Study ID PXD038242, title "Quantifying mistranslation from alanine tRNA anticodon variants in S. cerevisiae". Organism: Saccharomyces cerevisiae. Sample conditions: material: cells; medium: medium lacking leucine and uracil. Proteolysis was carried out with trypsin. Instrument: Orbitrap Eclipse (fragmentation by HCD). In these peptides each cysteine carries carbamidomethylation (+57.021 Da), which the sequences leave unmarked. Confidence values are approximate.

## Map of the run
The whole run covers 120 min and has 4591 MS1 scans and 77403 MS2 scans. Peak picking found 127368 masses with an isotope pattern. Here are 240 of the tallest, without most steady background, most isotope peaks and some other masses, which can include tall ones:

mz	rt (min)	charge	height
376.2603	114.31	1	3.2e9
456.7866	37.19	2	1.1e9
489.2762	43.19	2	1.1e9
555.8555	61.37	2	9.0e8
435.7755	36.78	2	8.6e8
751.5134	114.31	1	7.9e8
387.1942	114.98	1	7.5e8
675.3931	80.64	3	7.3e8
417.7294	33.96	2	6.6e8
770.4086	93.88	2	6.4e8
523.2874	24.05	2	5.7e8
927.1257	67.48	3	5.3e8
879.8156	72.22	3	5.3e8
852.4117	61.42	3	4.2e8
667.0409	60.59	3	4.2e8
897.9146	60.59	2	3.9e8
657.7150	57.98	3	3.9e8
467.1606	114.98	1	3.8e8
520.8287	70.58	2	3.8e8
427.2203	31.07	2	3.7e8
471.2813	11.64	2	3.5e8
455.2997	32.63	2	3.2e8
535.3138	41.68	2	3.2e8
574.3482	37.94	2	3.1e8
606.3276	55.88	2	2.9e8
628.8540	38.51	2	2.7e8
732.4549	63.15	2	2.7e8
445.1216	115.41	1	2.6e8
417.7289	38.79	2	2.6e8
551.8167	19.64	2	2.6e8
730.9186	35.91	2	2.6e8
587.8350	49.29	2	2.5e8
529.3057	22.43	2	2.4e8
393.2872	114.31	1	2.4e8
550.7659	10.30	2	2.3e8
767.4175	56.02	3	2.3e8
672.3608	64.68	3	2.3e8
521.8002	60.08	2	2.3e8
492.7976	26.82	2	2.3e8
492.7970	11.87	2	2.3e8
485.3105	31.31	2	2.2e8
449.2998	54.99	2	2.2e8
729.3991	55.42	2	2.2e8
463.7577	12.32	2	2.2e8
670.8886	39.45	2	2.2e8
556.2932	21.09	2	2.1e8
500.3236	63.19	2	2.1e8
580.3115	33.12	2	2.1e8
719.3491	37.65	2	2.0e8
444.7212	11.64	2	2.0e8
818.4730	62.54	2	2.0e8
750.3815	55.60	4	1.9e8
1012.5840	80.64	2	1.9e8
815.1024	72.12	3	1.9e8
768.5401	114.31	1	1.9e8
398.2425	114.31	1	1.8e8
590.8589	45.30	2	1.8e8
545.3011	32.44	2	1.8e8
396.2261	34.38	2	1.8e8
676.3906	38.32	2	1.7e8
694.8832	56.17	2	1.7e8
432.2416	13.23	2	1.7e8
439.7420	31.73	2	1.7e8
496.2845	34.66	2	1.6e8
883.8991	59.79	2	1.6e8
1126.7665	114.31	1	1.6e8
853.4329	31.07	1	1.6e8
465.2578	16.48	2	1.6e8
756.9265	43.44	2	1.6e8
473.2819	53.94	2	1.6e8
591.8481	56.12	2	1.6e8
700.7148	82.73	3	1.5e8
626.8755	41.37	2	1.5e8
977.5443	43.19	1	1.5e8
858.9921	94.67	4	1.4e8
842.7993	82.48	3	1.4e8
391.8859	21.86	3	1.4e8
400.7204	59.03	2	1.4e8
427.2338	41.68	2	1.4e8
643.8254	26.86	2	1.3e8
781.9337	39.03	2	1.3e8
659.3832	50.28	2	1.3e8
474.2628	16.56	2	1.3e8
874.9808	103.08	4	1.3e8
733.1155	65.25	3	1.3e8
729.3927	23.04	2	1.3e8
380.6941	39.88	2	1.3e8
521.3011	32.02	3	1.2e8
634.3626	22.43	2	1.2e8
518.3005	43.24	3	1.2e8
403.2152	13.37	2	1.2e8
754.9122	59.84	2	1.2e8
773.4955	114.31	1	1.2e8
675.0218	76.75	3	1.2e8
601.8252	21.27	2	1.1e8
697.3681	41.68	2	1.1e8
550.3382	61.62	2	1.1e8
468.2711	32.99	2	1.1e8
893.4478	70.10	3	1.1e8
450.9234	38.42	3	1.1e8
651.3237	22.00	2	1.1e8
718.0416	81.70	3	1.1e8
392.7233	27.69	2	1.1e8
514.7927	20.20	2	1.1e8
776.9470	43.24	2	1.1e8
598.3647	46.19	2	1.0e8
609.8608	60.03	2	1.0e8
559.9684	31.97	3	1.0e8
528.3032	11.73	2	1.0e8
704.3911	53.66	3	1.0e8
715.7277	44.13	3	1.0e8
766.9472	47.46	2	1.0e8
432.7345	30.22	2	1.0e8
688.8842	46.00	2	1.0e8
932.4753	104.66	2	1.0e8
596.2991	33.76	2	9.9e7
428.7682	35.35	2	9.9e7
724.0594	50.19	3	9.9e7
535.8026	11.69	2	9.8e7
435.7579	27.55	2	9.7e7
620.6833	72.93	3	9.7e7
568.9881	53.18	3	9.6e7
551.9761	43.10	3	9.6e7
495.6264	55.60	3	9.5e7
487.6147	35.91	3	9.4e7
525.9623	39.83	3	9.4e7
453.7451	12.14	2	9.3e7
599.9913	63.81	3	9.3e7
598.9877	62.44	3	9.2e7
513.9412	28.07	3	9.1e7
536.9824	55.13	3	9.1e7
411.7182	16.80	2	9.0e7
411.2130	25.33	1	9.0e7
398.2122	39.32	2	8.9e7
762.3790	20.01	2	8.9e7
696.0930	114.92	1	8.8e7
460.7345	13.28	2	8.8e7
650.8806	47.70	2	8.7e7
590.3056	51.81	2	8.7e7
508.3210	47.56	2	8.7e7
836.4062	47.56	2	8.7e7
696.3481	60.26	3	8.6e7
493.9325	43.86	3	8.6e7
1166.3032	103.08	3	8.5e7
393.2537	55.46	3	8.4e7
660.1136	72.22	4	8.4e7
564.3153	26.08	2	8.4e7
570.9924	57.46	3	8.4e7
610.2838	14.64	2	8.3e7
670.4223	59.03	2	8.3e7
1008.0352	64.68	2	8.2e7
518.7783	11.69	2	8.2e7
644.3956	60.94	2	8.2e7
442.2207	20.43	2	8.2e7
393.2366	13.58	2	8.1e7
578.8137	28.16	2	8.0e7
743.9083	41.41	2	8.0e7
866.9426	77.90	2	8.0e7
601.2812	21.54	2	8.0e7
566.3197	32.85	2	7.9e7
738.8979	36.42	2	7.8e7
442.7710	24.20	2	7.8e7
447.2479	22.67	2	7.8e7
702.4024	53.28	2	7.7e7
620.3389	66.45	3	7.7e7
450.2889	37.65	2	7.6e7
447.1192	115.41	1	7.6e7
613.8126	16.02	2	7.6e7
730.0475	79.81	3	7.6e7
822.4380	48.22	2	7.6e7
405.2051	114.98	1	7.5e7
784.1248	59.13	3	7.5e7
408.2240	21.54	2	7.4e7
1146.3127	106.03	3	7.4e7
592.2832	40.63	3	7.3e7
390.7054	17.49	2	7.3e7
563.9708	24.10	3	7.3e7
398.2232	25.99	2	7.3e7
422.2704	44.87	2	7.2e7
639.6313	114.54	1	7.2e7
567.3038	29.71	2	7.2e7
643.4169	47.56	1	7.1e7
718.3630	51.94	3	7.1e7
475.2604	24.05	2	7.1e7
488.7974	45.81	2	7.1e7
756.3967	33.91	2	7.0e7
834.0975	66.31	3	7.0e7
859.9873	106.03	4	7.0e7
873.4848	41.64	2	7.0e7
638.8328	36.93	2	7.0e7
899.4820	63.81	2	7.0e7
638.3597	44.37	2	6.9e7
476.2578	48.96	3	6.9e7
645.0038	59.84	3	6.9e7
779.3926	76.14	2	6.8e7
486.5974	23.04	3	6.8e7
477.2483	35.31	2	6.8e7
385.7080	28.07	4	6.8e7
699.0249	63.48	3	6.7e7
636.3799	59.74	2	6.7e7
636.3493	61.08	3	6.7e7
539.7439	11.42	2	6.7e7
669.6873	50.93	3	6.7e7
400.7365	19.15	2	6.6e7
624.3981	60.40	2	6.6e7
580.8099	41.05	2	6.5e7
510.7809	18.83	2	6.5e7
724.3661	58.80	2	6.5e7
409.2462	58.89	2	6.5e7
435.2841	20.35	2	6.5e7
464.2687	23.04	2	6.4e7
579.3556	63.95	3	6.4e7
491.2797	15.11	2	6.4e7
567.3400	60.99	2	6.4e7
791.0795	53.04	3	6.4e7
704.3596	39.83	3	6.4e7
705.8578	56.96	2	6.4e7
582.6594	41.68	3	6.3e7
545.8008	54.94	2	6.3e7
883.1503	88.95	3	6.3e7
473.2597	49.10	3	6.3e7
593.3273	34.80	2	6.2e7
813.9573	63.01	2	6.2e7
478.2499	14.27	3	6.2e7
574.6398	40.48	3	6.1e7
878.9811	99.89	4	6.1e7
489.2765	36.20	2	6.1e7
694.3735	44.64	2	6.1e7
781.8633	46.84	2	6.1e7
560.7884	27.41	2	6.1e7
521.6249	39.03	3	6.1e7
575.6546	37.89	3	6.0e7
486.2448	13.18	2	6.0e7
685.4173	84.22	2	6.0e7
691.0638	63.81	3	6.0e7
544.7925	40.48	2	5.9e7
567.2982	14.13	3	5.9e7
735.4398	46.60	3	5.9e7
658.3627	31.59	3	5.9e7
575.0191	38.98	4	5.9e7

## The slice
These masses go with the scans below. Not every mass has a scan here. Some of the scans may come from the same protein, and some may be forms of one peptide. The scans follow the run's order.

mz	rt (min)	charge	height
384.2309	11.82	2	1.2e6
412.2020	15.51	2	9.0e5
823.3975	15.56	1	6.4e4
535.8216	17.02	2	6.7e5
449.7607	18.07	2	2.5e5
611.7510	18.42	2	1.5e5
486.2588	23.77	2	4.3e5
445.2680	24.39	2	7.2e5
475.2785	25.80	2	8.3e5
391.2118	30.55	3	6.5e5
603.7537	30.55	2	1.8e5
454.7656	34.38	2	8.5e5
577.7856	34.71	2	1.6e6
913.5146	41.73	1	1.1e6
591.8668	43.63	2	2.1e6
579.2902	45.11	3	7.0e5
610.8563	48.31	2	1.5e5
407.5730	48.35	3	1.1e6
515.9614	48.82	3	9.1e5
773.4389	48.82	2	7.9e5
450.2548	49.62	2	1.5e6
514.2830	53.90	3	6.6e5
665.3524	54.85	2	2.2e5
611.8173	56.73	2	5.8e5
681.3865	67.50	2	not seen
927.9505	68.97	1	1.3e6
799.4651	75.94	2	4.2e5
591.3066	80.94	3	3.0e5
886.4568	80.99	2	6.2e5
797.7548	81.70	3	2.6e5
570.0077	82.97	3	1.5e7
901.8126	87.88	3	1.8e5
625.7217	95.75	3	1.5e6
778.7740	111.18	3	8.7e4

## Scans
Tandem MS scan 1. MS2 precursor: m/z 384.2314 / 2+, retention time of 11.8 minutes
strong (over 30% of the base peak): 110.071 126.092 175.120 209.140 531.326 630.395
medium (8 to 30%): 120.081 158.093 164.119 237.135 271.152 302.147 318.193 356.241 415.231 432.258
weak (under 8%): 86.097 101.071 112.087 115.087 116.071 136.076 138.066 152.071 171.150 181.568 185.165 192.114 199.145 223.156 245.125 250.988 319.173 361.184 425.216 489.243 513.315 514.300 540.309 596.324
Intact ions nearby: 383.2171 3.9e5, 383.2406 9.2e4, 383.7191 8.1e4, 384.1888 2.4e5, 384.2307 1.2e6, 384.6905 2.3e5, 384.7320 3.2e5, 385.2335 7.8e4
Fragment ions:
m/z 175.120: y1
m/z 319.173: y3
m/z 432.258: y4
m/z 531.326: y5
m/z 630.395: y6
m/z 237.135: b2
m/z 158.093: y1-NH3
m/z 245.125: y2-NH3
m/z 302.147: y3-NH3
m/z 415.231: y4-NH3
m/z 513.315: y5-H2O
m/z 514.300: y5-NH3
m/z 318.193: b3-H2O
m/z 209.140: a2
m/z 171.150: int(VV-CO)
m/z 199.145: int(VV)
m/z 86.097: immonium L/I
m/z 110.071: immonium H
m/z 112.087: immonium R-NH3
Proposed sequence: HVVLGSR (confident)

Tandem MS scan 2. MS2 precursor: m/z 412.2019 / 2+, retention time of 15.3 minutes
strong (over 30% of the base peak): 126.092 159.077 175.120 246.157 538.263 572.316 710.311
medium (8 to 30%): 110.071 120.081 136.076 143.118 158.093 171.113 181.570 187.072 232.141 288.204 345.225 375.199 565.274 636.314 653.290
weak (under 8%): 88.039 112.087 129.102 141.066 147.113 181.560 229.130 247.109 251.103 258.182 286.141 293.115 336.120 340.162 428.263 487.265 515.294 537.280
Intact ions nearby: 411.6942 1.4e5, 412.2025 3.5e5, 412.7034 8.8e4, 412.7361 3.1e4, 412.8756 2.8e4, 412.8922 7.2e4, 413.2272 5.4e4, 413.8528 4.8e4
Fragment ions:
m/z 175.120: y1
m/z 246.157: y2
m/z 375.199: y3
m/z 538.263: y4
m/z 653.290: y5
m/z 710.311: y6
m/z 171.113: b2
m/z 286.141: b3
m/z 158.093: y1-NH3
m/z 229.130: y2-NH3
m/z 143.118: a2
m/z 293.115: int(YE)
m/z 336.120: int(GDY)
m/z 88.039: immonium D
m/z 112.087: immonium R-NH3
m/z 136.076: immonium Y
Proposed sequence: LGDYEAR (confident)

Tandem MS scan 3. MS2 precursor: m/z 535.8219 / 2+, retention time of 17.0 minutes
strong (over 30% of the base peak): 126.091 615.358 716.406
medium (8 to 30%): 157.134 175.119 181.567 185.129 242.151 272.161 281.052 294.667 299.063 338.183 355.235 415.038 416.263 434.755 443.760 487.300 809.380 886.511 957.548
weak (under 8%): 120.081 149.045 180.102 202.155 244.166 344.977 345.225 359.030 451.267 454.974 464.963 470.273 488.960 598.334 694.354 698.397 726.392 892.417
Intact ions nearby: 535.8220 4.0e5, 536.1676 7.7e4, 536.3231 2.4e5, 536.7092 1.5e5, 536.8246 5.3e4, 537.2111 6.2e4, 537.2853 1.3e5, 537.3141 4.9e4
Fragment ions:
m/z 175.119: y1
m/z 345.225: y2
m/z 416.263: y3
m/z 487.300: y4
m/z 615.358: y5
m/z 716.406: y6
m/z 886.511: y7
m/z 443.760: y7^2+
m/z 957.548: y8
m/z 185.129: b2
m/z 355.235: b3
m/z 470.273: y4-NH3
m/z 598.334: y5-NH3
m/z 698.397: y6-H2O
m/z 434.755: y7-H2O^2+
m/z 157.134: a2
m/z 242.151: int(AK(ac))
m/z 244.166: int(K(ac)T-CO)
m/z 272.161: int(K(ac)T)
m/z 126.091: immonium K(ac)-NH3
Proposed sequence: LAK(ac)TQAAK(ac)R (fairly confident)

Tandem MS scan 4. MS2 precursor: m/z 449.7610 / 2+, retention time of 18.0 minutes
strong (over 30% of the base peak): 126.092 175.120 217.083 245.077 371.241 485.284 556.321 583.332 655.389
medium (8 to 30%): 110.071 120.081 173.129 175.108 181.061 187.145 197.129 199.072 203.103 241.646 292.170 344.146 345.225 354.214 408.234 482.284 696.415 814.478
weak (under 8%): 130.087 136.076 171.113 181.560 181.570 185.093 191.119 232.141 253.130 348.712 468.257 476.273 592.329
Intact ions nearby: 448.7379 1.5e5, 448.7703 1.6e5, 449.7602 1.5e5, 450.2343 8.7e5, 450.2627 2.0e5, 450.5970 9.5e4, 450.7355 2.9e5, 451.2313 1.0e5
Fragment ions:
m/z 175.120: y1
m/z 232.141: y2
m/z 345.225: y3
m/z 482.284: y4
m/z 241.646: y4^2+
m/z 583.332: y5
m/z 292.170: y5^2+
m/z 696.415: y6
m/z 348.712: y6^2+
m/z 203.103: b2
m/z 185.093: b2-H2O
m/z 175.108: a2
m/z 110.071: immonium H
Proposed sequence: TTLTHLGR (confident)
Probably mixed in: DEVANPVR [z=2] - b2 245.077, b3 344.146, y3 371.241, y4 485.284, y5 556.321, y6 655.389

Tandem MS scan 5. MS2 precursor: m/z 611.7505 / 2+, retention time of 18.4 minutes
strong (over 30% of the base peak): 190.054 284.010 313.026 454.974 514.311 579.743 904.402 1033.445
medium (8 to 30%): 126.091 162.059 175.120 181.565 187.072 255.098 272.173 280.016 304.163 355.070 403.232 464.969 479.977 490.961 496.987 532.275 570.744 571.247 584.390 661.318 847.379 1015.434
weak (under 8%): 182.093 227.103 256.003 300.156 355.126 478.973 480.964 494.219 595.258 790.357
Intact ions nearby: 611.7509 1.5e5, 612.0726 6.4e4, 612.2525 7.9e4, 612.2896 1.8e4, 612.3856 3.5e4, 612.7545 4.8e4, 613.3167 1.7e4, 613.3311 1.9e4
Fragment ions:
m/z 175.120: y1
m/z 304.163: y2
m/z 403.232: y3
m/z 532.275: y4
m/z 661.318: y5
m/z 790.357: y6
m/z 847.379: y7
m/z 904.402: y8
m/z 1033.445: y9
m/z 190.054: b1
m/z 1015.434: y9-H2O
m/z 255.098: b2-CH4SO
m/z 162.059: a1
m/z 187.072: int(EG)
Proposed sequence: (ac)-M(ox)EGGEEEVER (confident)

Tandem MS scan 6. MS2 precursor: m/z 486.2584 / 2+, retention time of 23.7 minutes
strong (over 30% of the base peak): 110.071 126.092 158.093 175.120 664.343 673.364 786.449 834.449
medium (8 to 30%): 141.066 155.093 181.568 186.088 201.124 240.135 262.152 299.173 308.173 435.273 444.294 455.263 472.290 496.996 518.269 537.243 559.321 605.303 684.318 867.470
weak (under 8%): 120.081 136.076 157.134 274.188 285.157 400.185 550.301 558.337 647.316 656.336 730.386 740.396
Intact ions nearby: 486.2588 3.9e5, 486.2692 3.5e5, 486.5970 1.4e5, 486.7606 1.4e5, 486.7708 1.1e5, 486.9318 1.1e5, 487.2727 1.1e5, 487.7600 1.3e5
Fragment ions:
m/z 175.120: y1
m/z 435.273: y3
m/z 550.301: y4
m/z 664.343: y5
m/z 834.449: y6
m/z 308.173: b2
m/z 537.243: b4
m/z 684.318: b5
m/z 158.093: y1-NH3
m/z 647.316: y5-NH3
m/z 285.157: int(K(ac)N)
m/z 400.185: int(K(ac)ND)
m/z 110.071: immonium H
m/z 120.081: immonium F
m/z 126.092: immonium K(ac)-NH3
Proposed sequence: HK(ac)NDFLR (confident)

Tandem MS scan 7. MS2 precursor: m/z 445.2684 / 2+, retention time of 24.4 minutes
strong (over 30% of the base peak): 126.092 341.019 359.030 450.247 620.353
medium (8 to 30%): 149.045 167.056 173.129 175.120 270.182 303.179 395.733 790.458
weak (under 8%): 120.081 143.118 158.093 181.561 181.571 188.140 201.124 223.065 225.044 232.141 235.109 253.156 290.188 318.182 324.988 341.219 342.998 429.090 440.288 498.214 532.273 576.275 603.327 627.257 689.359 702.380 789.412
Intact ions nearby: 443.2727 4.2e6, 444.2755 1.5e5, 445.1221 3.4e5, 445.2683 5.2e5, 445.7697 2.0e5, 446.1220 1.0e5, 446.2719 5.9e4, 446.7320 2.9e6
Fragment ions:
m/z 175.120: y1
m/z 232.141: y2
m/z 303.179: y3
m/z 450.247: y4
m/z 620.353: y5
m/z 790.458: y6
m/z 395.733: y6^2+
m/z 270.182: b2
m/z 440.288: b3
m/z 158.093: y1-NH3
m/z 603.327: y5-NH3
m/z 253.156: b2-NH3
m/z 120.081: immonium F
m/z 126.092: immonium K(ac)-NH3
m/z 143.118: immonium K(ac)
Proposed sequence: VK(ac)K(ac)FAGR (fairly confident)

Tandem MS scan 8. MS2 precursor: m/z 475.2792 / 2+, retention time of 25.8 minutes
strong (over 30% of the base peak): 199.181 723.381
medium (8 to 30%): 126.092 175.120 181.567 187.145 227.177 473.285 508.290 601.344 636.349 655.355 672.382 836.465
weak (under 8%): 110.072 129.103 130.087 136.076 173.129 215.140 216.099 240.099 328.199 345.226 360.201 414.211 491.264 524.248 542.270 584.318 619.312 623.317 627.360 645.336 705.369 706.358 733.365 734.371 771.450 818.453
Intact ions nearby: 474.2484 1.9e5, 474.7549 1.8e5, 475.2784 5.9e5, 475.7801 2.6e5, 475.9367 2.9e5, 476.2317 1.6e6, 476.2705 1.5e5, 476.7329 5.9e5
Fragment ions:
m/z 175.120: y1
m/z 345.226: y2
m/z 508.290: y3
m/z 636.349: y4
m/z 723.381: y5
m/z 836.465: y6
m/z 227.177: b2
m/z 328.199: y2-NH3
m/z 491.264: y3-NH3
m/z 705.369: y5-H2O
m/z 706.358: y5-NH3
m/z 818.453: y6-H2O
m/z 199.181: a2
m/z 216.099: int(SQ)
m/z 126.092: immonium K(ac)-NH3
m/z 136.076: immonium Y
Proposed sequence: ILSQYK(ac)R (confident)

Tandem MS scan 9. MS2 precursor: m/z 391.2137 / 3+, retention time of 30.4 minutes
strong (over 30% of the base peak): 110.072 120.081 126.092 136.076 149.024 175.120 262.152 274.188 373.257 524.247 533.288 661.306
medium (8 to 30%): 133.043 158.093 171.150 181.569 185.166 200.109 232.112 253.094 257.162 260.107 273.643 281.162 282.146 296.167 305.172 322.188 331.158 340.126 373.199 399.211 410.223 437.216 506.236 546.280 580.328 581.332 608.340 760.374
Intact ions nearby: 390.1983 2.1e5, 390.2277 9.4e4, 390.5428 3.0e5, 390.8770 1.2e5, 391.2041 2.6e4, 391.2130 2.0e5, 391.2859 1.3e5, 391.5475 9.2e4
Fragment ions:
m/z 175.120: y1
m/z 262.152: y2
m/z 399.211: y3
m/z 200.109: y3^2+
m/z 546.280: y4
m/z 273.643: y4^2+
m/z 661.306: y5
m/z 331.158: y5^2+
m/z 760.374: y6
m/z 158.093: y1-NH3
m/z 281.162: b2-H2O
m/z 282.146: b2-NH3
m/z 608.340: b5-H2O
m/z 110.072: immonium H
m/z 120.081: immonium F
m/z 126.092: immonium K(ac)-NH3
Proposed sequence: QK(ac)IVDFHSR (confident)

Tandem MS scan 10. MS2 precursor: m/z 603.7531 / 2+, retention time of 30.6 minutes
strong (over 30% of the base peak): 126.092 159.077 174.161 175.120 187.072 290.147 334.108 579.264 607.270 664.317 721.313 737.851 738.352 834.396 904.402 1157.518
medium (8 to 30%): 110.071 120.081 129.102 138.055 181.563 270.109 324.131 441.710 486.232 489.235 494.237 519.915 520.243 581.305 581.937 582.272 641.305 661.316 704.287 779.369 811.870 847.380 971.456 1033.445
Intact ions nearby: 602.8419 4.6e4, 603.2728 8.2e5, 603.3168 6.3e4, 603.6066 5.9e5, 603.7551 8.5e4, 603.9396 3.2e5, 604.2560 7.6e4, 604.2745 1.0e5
Relative to scan 5, the neutral mass is about 15.99 Da lighter. The peaks in common include scan 5's y1, y5, y7, y8 and y9.
Fragment ions:
m/z 175.120: y1
m/z 661.316: y5
m/z 847.380: y7
m/z 904.402: y8
m/z 1033.445: y9
Proposed sequence: (ac)-MEGGEEEVER (fairly confident)

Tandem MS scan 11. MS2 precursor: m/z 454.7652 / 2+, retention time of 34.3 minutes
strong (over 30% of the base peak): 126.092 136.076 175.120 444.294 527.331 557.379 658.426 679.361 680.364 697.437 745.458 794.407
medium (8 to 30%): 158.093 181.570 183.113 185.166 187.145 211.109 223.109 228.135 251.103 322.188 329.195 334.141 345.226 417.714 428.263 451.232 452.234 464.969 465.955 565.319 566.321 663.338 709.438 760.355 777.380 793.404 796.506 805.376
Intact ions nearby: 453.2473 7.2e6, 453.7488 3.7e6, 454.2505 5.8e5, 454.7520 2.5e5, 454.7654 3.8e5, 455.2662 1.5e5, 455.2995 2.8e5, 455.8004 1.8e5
Fragment ions:
m/z 175.120: y1
m/z 345.226: y3
m/z 444.294: y4
m/z 557.379: y5
m/z 658.426: y6
m/z 745.458: y7
m/z 251.103: b2
m/z 158.093: y1-NH3
m/z 334.141: b3-H2O
m/z 223.109: a2
m/z 136.076: immonium Y
Proposed sequence: YSTIVAVR (confident)

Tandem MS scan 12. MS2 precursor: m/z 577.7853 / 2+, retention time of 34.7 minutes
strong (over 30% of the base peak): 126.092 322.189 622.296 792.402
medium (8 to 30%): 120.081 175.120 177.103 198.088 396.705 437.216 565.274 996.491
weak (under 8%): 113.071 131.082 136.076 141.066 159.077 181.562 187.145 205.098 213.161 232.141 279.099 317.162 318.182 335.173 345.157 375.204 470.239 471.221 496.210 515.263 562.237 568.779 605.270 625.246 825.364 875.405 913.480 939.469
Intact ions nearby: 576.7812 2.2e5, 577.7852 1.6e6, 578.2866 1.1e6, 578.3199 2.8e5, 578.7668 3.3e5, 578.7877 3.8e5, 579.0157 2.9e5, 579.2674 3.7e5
Fragment ions:
m/z 175.120: y1
m/z 322.189: y2
m/z 437.216: y3
m/z 565.274: y4
m/z 622.296: y5
m/z 792.402: y6
m/z 396.705: y6^2+
m/z 939.469: y7
m/z 470.239: y7^2+
m/z 996.491: y8
m/z 159.077: b2
m/z 605.270: y5-NH3
m/z 141.066: b2-H2O
m/z 198.088: b3-H2O
m/z 345.157: b4-H2O
m/z 515.263: b5-H2O
m/z 131.082: a2
m/z 568.779: parent-H2O^2+
m/z 177.103: int(GF-CO)
m/z 205.098: int(GF)
m/z 318.182: int(FK(ac))
m/z 375.204: int(GFK(ac))
m/z 471.221: int(K(ac)GQD)
m/z 120.081: immonium F
m/z 126.092: immonium K(ac)-NH3
Proposed sequence: GTGFK(ac)GQDFR (confident)

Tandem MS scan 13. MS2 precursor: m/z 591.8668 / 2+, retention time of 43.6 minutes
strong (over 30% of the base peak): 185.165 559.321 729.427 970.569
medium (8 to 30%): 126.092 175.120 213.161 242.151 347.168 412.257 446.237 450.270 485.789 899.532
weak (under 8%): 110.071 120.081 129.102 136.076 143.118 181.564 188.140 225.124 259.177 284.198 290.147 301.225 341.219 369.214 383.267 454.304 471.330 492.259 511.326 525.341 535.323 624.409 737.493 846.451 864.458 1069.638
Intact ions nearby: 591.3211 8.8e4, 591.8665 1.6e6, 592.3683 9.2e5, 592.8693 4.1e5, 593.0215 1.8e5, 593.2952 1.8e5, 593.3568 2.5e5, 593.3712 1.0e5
Fragment ions:
m/z 175.120: y1
m/z 290.147: y2
m/z 347.168: y3
m/z 446.237: y4
m/z 559.321: y5
m/z 729.427: y6
m/z 899.532: y7
m/z 450.270: y7^2+
m/z 970.569: y8
m/z 485.789: y8^2+
m/z 1069.638: y9
m/z 535.323: y9^2+
m/z 213.161: b2
m/z 284.198: b3
m/z 454.304: b4
m/z 624.409: b5
m/z 737.493: b6
m/z 185.165: a2
m/z 242.151: int(AK(ac))
m/z 341.219: int(K(ac)K(ac))
m/z 383.267: int(K(ac)IV)
m/z 412.257: int(AK(ac)K(ac))
m/z 511.326: int(VAK(ac)K(ac))
m/z 525.341: int(AK(ac)K(ac)I)
m/z 126.092: immonium K(ac)-NH3
m/z 143.118: immonium K(ac)
Proposed sequence: LVAK(ac)K(ac)IVGDR (fairly confident)

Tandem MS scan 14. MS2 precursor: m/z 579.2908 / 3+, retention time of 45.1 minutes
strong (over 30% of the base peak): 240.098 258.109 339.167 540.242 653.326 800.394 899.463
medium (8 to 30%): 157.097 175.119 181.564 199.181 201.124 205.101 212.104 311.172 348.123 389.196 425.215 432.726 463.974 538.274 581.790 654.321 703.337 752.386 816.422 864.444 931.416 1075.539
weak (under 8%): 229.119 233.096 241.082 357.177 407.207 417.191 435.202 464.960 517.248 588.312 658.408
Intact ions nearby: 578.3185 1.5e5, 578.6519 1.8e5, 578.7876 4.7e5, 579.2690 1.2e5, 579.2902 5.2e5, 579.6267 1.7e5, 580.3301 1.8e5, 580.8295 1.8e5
Fragment ions:
m/z 175.119: y1
m/z 517.248: y4
m/z 864.444: y7
m/z 432.726: y7^2+
m/z 1075.539: y9
m/z 538.274: y9^2+
m/z 581.790: y10^2+
m/z 752.386: y13^2+
m/z 233.096: b2
m/z 348.123: b3
m/z 205.101: a2
Proposed sequence: TMDILSPNPIHNNNR (confident)
Probably mixed in: EQVFLDSYR [z=2] - b2 258.109, b3 357.177, y3 425.215, y4 540.242, y5 653.326, y6 800.394, y7 899.463

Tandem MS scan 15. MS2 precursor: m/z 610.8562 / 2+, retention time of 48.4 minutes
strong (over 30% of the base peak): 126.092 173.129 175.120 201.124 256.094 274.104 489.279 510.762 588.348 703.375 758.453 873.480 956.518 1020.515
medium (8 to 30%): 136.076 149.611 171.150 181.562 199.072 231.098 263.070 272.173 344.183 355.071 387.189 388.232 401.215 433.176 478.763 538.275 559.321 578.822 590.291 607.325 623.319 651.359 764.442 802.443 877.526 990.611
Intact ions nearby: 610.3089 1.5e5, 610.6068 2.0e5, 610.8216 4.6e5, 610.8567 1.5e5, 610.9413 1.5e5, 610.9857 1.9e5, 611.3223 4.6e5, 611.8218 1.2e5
Fragment ions:
m/z 175.120: y1
m/z 401.215: y3
m/z 538.275: y4
m/z 651.359: y5
m/z 764.442: y6
m/z 877.526: y7
m/z 990.611: y8
m/z 231.098: b2
m/z 344.183: b3
Proposed sequence: TELILLHPER (confident)

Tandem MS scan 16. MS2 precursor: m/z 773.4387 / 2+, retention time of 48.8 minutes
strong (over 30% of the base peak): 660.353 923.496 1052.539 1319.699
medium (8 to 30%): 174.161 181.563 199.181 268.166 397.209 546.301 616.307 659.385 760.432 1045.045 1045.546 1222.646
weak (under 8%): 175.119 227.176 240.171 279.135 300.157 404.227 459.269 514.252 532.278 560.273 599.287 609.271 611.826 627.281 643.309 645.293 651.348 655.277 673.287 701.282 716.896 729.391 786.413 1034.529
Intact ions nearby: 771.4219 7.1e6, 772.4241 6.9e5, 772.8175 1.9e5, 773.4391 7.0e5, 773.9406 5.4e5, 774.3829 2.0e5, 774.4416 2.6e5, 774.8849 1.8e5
Fragment ions:
m/z 175.119: y1
m/z 459.269: y3
m/z 546.301: y4
m/z 659.385: y5
m/z 760.432: y6
m/z 923.496: y7
m/z 1052.539: y8
m/z 1222.646: y9
m/z 611.826: y9^2+
m/z 1319.699: y10
m/z 660.353: y10^2+
m/z 716.896: y11^2+
m/z 227.176: b2
m/z 1034.529: y8-H2O
m/z 651.348: y10-H2O^2+
m/z 199.181: a2
m/z 240.171: int(PK(ac)-CO)
m/z 268.166: int(PK(ac))
m/z 300.157: int(K(ac)E)
m/z 397.209: int(PK(ac)E)
m/z 560.273: int(PK(ac)EY)
Proposed sequence: ILPK(ac)EYTISNK(ac)R (fairly confident)

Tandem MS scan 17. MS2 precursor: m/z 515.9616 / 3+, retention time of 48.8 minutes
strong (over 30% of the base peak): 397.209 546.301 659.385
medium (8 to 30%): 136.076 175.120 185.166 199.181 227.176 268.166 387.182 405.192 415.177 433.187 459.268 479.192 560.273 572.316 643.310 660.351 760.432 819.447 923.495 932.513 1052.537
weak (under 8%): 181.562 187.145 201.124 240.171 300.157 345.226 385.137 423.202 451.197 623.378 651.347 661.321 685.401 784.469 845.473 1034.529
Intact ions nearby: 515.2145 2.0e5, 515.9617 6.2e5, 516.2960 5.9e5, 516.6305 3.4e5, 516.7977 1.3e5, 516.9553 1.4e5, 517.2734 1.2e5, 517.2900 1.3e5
The same neutral mass as scan 16, in a different charge state and at about the same time. Shared peaks include that scan's y1, y3, y4, y5, y6, y7, y8 and y10^2+.
Fragment ions:
m/z 175.120: y1
m/z 345.226: y2
m/z 459.268: y3
m/z 546.301: y4
m/z 659.385: y5
m/z 760.432: y6
m/z 923.495: y7
m/z 1052.537: y8
m/z 660.351: y10^2+
m/z 227.176: b2
m/z 623.378: b5
m/z 1034.529: y8-H2O
m/z 651.347: y10-H2O^2+
m/z 199.181: a2
m/z 201.124: int(IS)
m/z 240.171: int(PK(ac)-CO)
m/z 268.166: int(PK(ac))
m/z 300.157: int(K(ac)E)
m/z 397.209: int(PK(ac)E)
m/z 560.273: int(PK(ac)EY)
m/z 661.321: int(PK(ac)EYT)
m/z 136.076: immonium Y
Proposed sequence: ILPK(ac)EYTISNK(ac)R (fairly confident)

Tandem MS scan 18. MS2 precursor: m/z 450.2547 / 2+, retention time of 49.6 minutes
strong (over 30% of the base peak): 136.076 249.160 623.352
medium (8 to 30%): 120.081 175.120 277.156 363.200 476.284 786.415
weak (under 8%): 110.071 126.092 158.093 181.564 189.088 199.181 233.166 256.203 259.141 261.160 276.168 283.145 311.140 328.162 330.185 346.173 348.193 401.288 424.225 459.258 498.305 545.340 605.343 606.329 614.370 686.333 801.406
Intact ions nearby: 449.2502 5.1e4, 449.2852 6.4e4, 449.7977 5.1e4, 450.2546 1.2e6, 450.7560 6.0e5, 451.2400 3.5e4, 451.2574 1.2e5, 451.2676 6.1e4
Fragment ions:
m/z 175.120: y1
m/z 276.168: y2
m/z 363.200: y3
m/z 476.284: y4
m/z 623.352: y5
m/z 786.415: y6
m/z 277.156: b2
m/z 424.225: b3
m/z 158.093: y1-NH3
m/z 346.173: y3-NH3
m/z 459.258: y4-NH3
m/z 605.343: y5-H2O
m/z 606.329: b5-H2O
m/z 249.160: a2
m/z 189.088: int(ST)
m/z 233.166: int(FI-CO)
m/z 261.160: int(FI)
m/z 283.145: int(YF-CO)
m/z 311.140: int(YF)
m/z 330.185: int(FIS-H2O)
m/z 348.193: int(FIS)
m/z 120.081: immonium F
m/z 136.076: immonium Y
Proposed sequence: LYFISTR (confident)

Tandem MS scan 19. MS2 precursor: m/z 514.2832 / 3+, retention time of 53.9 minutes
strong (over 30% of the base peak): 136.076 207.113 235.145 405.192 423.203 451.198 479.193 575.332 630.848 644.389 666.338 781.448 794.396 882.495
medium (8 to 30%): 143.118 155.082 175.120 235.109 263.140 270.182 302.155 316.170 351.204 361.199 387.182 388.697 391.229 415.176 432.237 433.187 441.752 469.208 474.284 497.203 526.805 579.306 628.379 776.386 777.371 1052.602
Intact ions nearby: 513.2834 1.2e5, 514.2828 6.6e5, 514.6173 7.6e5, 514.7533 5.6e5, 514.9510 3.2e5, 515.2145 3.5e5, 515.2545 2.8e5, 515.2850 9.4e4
Fragment ions:
m/z 175.120: y1
m/z 474.284: y3
m/z 644.389: y4
m/z 781.448: y5
m/z 391.229: y5^2+
m/z 882.495: y6
m/z 441.752: y6^2+
m/z 1052.602: y8
m/z 526.805: y8^2+
m/z 575.332: y9^2+
m/z 263.140: b2
m/z 630.848: y10-H2O^2+
m/z 235.145: a2
m/z 155.082: int(PG)
m/z 136.076: immonium Y
m/z 143.118: immonium K(ac)
Proposed sequence: YVEPGLTHK(ac)WLR (confident)

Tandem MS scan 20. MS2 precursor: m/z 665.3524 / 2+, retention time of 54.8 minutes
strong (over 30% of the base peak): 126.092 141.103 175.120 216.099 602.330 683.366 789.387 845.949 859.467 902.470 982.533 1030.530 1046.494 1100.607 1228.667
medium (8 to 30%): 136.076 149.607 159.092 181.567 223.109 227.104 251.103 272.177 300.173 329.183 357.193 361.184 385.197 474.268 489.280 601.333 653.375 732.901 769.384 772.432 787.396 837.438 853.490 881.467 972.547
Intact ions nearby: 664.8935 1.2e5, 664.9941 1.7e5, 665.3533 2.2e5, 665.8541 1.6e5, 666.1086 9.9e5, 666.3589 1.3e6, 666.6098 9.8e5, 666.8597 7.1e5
Fragment ions:
m/z 175.120: y1
m/z 489.280: y4
m/z 789.387: y7
m/z 902.470: y8
m/z 1030.530: y10
m/z 300.173: b2
m/z 357.193: b3
m/z 272.177: a2
m/z 159.092: immonium W
Proposed sequence: LWGALGQDSLNR (confident)

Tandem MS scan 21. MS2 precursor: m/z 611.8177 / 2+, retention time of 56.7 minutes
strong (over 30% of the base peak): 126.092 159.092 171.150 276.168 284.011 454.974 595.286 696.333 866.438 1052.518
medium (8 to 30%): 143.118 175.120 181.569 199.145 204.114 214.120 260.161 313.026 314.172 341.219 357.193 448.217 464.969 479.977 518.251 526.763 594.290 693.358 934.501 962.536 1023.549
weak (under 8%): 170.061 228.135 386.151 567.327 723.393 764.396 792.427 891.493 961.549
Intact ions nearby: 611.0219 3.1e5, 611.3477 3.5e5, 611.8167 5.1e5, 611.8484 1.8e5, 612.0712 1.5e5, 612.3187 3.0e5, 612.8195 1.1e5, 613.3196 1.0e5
Fragment ions:
m/z 175.120: y1
m/z 276.168: y2
m/z 448.217: y4
m/z 595.286: y5
m/z 696.333: y6
m/z 866.438: y7
m/z 1052.518: y8
m/z 526.763: y8^2+
m/z 357.193: b3
m/z 518.251: y8-NH3^2+
m/z 143.118: a2
m/z 126.092: immonium K(ac)-NH3
m/z 159.092: immonium W
Proposed sequence: GIWK(ac)TFGDTR (confident)

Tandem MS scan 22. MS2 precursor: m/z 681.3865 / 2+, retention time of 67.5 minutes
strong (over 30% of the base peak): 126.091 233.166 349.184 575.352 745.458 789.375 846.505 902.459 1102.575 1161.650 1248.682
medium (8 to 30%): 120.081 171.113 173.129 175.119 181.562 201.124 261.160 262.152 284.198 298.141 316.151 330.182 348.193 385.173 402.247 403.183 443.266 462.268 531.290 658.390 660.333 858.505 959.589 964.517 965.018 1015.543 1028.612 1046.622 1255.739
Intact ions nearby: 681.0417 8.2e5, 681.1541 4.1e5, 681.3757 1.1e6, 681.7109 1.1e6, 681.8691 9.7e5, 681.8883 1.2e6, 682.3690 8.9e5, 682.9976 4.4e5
Fragment ions:
m/z 175.119: y1
m/z 262.152: y2
m/z 349.184: y3
m/z 462.268: y4
m/z 575.352: y5
m/z 745.458: y6
m/z 846.505: y7
m/z 959.589: y8
m/z 1046.622: y9
m/z 1161.650: y10
m/z 1248.682: y11
m/z 201.124: b2
m/z 316.151: b3
m/z 403.183: b4
m/z 1028.612: y9-H2O
m/z 298.141: b3-H2O
m/z 385.173: b4-H2O
m/z 173.129: a2
m/z 284.198: int(K(ac)L)
m/z 126.091: immonium K(ac)-NH3
Proposed sequence: ISDSLTK(ac)LLSSR (confident)
Probably mixed in: LFSIIEEEGGLR [z=2] - b2 261.160, b3 348.193, y4 402.247, y5 531.290, y6 660.333, y7 789.375, y8 902.459, y9 1015.543, y10 1102.575

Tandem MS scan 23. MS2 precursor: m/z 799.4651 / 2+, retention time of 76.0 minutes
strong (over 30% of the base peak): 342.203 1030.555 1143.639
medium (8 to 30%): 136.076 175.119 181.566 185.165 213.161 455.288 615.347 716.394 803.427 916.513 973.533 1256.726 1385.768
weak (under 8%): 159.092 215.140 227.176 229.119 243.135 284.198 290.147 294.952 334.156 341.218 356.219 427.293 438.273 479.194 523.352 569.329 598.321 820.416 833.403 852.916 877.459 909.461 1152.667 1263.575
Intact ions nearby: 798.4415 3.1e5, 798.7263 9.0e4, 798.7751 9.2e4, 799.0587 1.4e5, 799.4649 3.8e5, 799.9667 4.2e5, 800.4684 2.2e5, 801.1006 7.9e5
Fragment ions:
m/z 175.119: y1
m/z 615.347: y5
m/z 716.394: y6
m/z 803.427: y7
m/z 916.513: y8
m/z 973.533: y9
m/z 1030.555: y10
m/z 1143.639: y11
m/z 1256.726: y12
m/z 1385.768: y13
m/z 213.161: b2
m/z 342.203: b3
m/z 455.288: b4
m/z 598.321: y5-NH3
m/z 185.165: a2
m/z 427.293: a4
m/z 215.140: int(LT)
m/z 227.176: int(IL)
m/z 229.119: int(VE)
m/z 243.135: int(EI)
m/z 284.198: int(ILG)
m/z 341.218: int(ILGG)
m/z 356.219: int(EIL)
Proposed sequence: LVEILGGLSTPELTR (confident)

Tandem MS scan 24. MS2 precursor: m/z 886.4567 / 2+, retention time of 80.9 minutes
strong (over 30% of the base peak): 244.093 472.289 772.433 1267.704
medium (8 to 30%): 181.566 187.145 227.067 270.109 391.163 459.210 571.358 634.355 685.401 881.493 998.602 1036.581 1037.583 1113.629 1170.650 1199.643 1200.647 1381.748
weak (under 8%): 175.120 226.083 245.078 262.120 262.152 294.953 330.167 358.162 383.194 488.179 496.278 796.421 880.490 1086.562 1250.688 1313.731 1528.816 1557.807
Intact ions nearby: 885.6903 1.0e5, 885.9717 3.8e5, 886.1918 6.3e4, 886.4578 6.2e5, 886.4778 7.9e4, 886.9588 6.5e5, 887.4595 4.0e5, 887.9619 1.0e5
Fragment ions:
m/z 175.120: y1
m/z 262.152: y2
m/z 472.289: y4
m/z 571.358: y5
m/z 685.401: y6
m/z 772.433: y7
m/z 998.602: y9
m/z 1113.629: y10
m/z 1170.650: y11
m/z 1267.704: y12
m/z 634.355: y12^2+
m/z 1381.748: y13
m/z 1528.816: y14
m/z 244.093: b2
m/z 391.163: b3
m/z 1250.688: y12-NH3
m/z 226.083: b2-H2O
m/z 227.067: b2-NH3
m/z 488.179: b4-NH3
m/z 262.120: int(FN)
m/z 270.109: int(PGD)
m/z 383.194: int(PGDL)
m/z 496.278: int(PGDLL)
Proposed sequence: DQFNPGDLLSNVPLSR (confident)

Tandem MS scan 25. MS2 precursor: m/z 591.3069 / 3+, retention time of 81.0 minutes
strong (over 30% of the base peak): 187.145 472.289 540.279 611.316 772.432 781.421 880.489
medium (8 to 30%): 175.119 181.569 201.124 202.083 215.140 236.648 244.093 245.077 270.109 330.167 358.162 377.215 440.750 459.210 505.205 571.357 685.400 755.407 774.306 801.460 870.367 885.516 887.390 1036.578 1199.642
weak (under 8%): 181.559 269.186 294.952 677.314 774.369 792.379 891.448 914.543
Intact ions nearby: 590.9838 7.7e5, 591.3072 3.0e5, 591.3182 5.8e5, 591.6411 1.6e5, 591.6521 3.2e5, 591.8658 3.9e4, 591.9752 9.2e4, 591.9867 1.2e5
Same neutral mass as scan 24, at another charge and at about the same time. Shared peaks include that scan's b2, y1, y4, y5, y6 and y7.
Fragment ions:
m/z 175.119: y1
m/z 472.289: y4
m/z 236.648: y4^2+
m/z 571.357: y5
m/z 685.400: y6
m/z 772.432: y7
m/z 885.516: y8
m/z 244.093: b2
m/z 505.205: b4
m/z 774.306: b7
m/z 887.390: b8
m/z 755.407: y7-NH3
m/z 870.367: b8-NH3
m/z 270.109: int(PGD)
Proposed sequence: DQFNPGDLLSNVPLSR (confident)

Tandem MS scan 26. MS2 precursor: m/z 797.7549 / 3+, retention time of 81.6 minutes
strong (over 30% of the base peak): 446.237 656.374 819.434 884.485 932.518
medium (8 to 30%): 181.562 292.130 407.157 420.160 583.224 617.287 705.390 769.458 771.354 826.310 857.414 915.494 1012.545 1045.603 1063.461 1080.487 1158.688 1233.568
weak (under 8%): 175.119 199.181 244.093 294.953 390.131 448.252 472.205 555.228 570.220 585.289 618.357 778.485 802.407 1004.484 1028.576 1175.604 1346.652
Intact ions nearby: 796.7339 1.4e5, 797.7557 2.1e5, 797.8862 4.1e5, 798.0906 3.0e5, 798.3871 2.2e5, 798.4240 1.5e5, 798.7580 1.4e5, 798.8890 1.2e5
Fragment ions:
m/z 175.119: y1
m/z 448.252: y4
m/z 618.357: y5
m/z 705.390: y6
m/z 819.434: y7
m/z 932.518: y8
m/z 1045.603: y9
m/z 1158.688: y10
m/z 472.205: b5
m/z 585.289: b6
m/z 771.354: b8
m/z 1063.461: b10
m/z 1233.568: b11
m/z 617.287: b11^2+
m/z 1346.652: b12
m/z 802.407: y7-NH3
m/z 915.494: y8-NH3
m/z 1028.576: y9-NH3
Proposed sequence: SPSAEIGEYEK(ac)LLLNSK(ac)TTAR (fairly confident)

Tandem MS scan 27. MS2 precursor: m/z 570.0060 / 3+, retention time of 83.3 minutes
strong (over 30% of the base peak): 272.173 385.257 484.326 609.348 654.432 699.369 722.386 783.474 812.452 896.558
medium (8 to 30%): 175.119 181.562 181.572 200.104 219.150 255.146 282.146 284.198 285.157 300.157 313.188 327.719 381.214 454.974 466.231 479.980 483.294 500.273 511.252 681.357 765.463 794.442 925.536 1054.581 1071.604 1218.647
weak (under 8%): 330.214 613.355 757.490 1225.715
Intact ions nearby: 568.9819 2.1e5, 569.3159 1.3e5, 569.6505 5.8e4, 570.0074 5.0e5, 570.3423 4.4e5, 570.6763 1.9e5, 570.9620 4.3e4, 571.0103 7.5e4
Fragment ions: no assignments
Proposed sequence: not identified

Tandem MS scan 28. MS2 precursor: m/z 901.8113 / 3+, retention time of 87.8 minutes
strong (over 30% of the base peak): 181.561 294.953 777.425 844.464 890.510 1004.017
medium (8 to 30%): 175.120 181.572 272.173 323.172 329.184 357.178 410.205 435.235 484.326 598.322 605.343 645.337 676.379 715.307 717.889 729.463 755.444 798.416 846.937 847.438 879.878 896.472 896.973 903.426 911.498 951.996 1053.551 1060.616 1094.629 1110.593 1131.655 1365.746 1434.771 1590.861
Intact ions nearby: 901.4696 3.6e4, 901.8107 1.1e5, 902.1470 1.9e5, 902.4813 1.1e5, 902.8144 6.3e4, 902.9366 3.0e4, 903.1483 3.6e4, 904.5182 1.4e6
Fragment ions:
m/z 175.120: y1
m/z 272.173: y2
m/z 435.235: y3
m/z 605.343: y4
m/z 676.379: y5
m/z 777.425: y6
m/z 890.510: y7
m/z 1060.616: y8
m/z 1131.655: y9
m/z 1365.746: y11
m/z 1590.861: y13
m/z 844.464: y14^2+
m/z 903.426: b9
m/z 715.307: b7-H2O
m/z 323.172: int(PPQ)
m/z 410.205: int(PPQS)
Proposed sequence: AATDCTIGIIPPQSFAK(ac)LTAK(ac)YPR (fairly confident)

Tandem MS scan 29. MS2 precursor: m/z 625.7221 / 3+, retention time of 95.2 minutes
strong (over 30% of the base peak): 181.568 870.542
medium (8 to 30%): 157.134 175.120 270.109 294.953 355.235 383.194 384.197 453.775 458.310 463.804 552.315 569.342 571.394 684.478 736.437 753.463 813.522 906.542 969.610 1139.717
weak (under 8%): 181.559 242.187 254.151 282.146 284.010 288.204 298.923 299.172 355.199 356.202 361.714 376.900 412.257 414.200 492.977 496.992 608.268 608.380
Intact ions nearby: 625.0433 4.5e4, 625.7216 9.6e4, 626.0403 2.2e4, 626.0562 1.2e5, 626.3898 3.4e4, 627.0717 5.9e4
Fragment ions: no assignments
Proposed sequence: none found

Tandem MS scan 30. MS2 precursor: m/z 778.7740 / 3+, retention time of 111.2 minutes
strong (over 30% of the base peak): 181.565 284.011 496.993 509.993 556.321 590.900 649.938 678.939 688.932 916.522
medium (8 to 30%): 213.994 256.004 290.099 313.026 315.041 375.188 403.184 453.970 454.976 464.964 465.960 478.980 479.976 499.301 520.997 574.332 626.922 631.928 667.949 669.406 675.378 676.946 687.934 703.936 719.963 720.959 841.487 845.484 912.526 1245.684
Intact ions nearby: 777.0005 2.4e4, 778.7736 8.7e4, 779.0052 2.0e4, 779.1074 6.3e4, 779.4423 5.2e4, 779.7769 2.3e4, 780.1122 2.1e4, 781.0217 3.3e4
Fragment ions:
m/z 574.332: y5
m/z 675.378: y6
m/z 845.484: y7
m/z 916.522: y8
m/z 1245.684: y11
m/z 290.099: b3
m/z 403.184: b4
m/z 556.321: y5-H2O
m/z 375.188: a4
Proposed sequence: SSDILTVFLIDTIAK(ac)TSNVVR (fairly confident)

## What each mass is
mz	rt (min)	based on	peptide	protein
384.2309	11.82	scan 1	HVVLGSR	NTE1
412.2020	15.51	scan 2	LGDYEAR	DAP2
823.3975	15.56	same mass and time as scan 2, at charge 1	LGDYEAR	DAP2
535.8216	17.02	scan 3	LAK(ac)TQAAK(ac)R	RTT107
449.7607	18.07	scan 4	TTLTHLGR	NTE1
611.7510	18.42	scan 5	(ac)-M(ox)EGGEEEVER	DAP2
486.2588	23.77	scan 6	HK(ac)NDFLR	NTE1
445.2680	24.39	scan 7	VK(ac)K(ac)FAGR	NTE1
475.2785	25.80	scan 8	ILSQYK(ac)R	NTE1
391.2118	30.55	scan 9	QK(ac)IVDFHSR	DAP2
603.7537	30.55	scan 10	(ac)-MEGGEEEVER	DAP2
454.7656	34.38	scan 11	YSTIVAVR	NTE1
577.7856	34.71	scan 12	GTGFK(ac)GQDFR	DAP2
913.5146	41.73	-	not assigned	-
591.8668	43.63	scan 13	LVAK(ac)K(ac)IVGDR	NTE1
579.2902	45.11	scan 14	TMDILSPNPIHNNNR	NTE1
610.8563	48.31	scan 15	TELILLHPER	NTE1
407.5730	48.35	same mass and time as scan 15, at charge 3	TELILLHPER	NTE1
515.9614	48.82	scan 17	ILPK(ac)EYTISNK(ac)R	NTE1
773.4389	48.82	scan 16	ILPK(ac)EYTISNK(ac)R	NTE1
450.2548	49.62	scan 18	LYFISTR	DAP2
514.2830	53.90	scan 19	YVEPGLTHK(ac)WLR	NTE1
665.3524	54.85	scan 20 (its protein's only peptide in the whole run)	LWGALGQDSLNR	ULA1 (rests on one peptide)
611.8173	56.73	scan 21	GIWK(ac)TFGDTR	NTE1
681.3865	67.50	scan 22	ISDSLTK(ac)LLSSR	NTE1
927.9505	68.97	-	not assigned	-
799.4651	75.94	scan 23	LVEILGGLSTPELTR	RTT107
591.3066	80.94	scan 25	DQFNPGDLLSNVPLSR	NTE1
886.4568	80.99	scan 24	DQFNPGDLLSNVPLSR	NTE1
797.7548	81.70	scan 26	SPSAEIGEYEK(ac)LLLNSK(ac)TTAR	NTE1
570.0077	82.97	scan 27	not assigned	-
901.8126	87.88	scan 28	AATDCTIGIIPPQSFAK(ac)LTAK(ac)YPR	NTE1
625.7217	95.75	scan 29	not assigned	-
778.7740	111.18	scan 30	SSDILTVFLIDTIAK(ac)TSNVVR	DAP2

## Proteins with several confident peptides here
- Scans 1, 4, 6, 7, 8, 11, 13, 14, 15, 16, 17, 19, 21, 22, 24, 25, 26 and 28: 16 peptides of Lysophospholipase NTE1 (NTE1, Q04958). These scans cover residues 128-134, 411-434, 561-598, 772-783, 940-951, 1034-1041, 1070-1079, 1164-1171, 1227-1269, 1355-1361, 1428-1434 and 1461-1470 of its 1679 residues.
- Scans 2, 5, 9, 10, 12, 18 and 30: 6 peptides of Dipeptidyl aminopeptidase B (DAP2, P18962). These scans cover residues 1-10, 351-371, 449-455, 509-517, 631-640 and 647-653 of its 818 residues.
- Scans 3 and 23: 2 peptides of Regulator of Ty1 transposition protein 107 (RTT107, P38850). These scans cover residues 398-412 and 770-778 of its 1070 residues.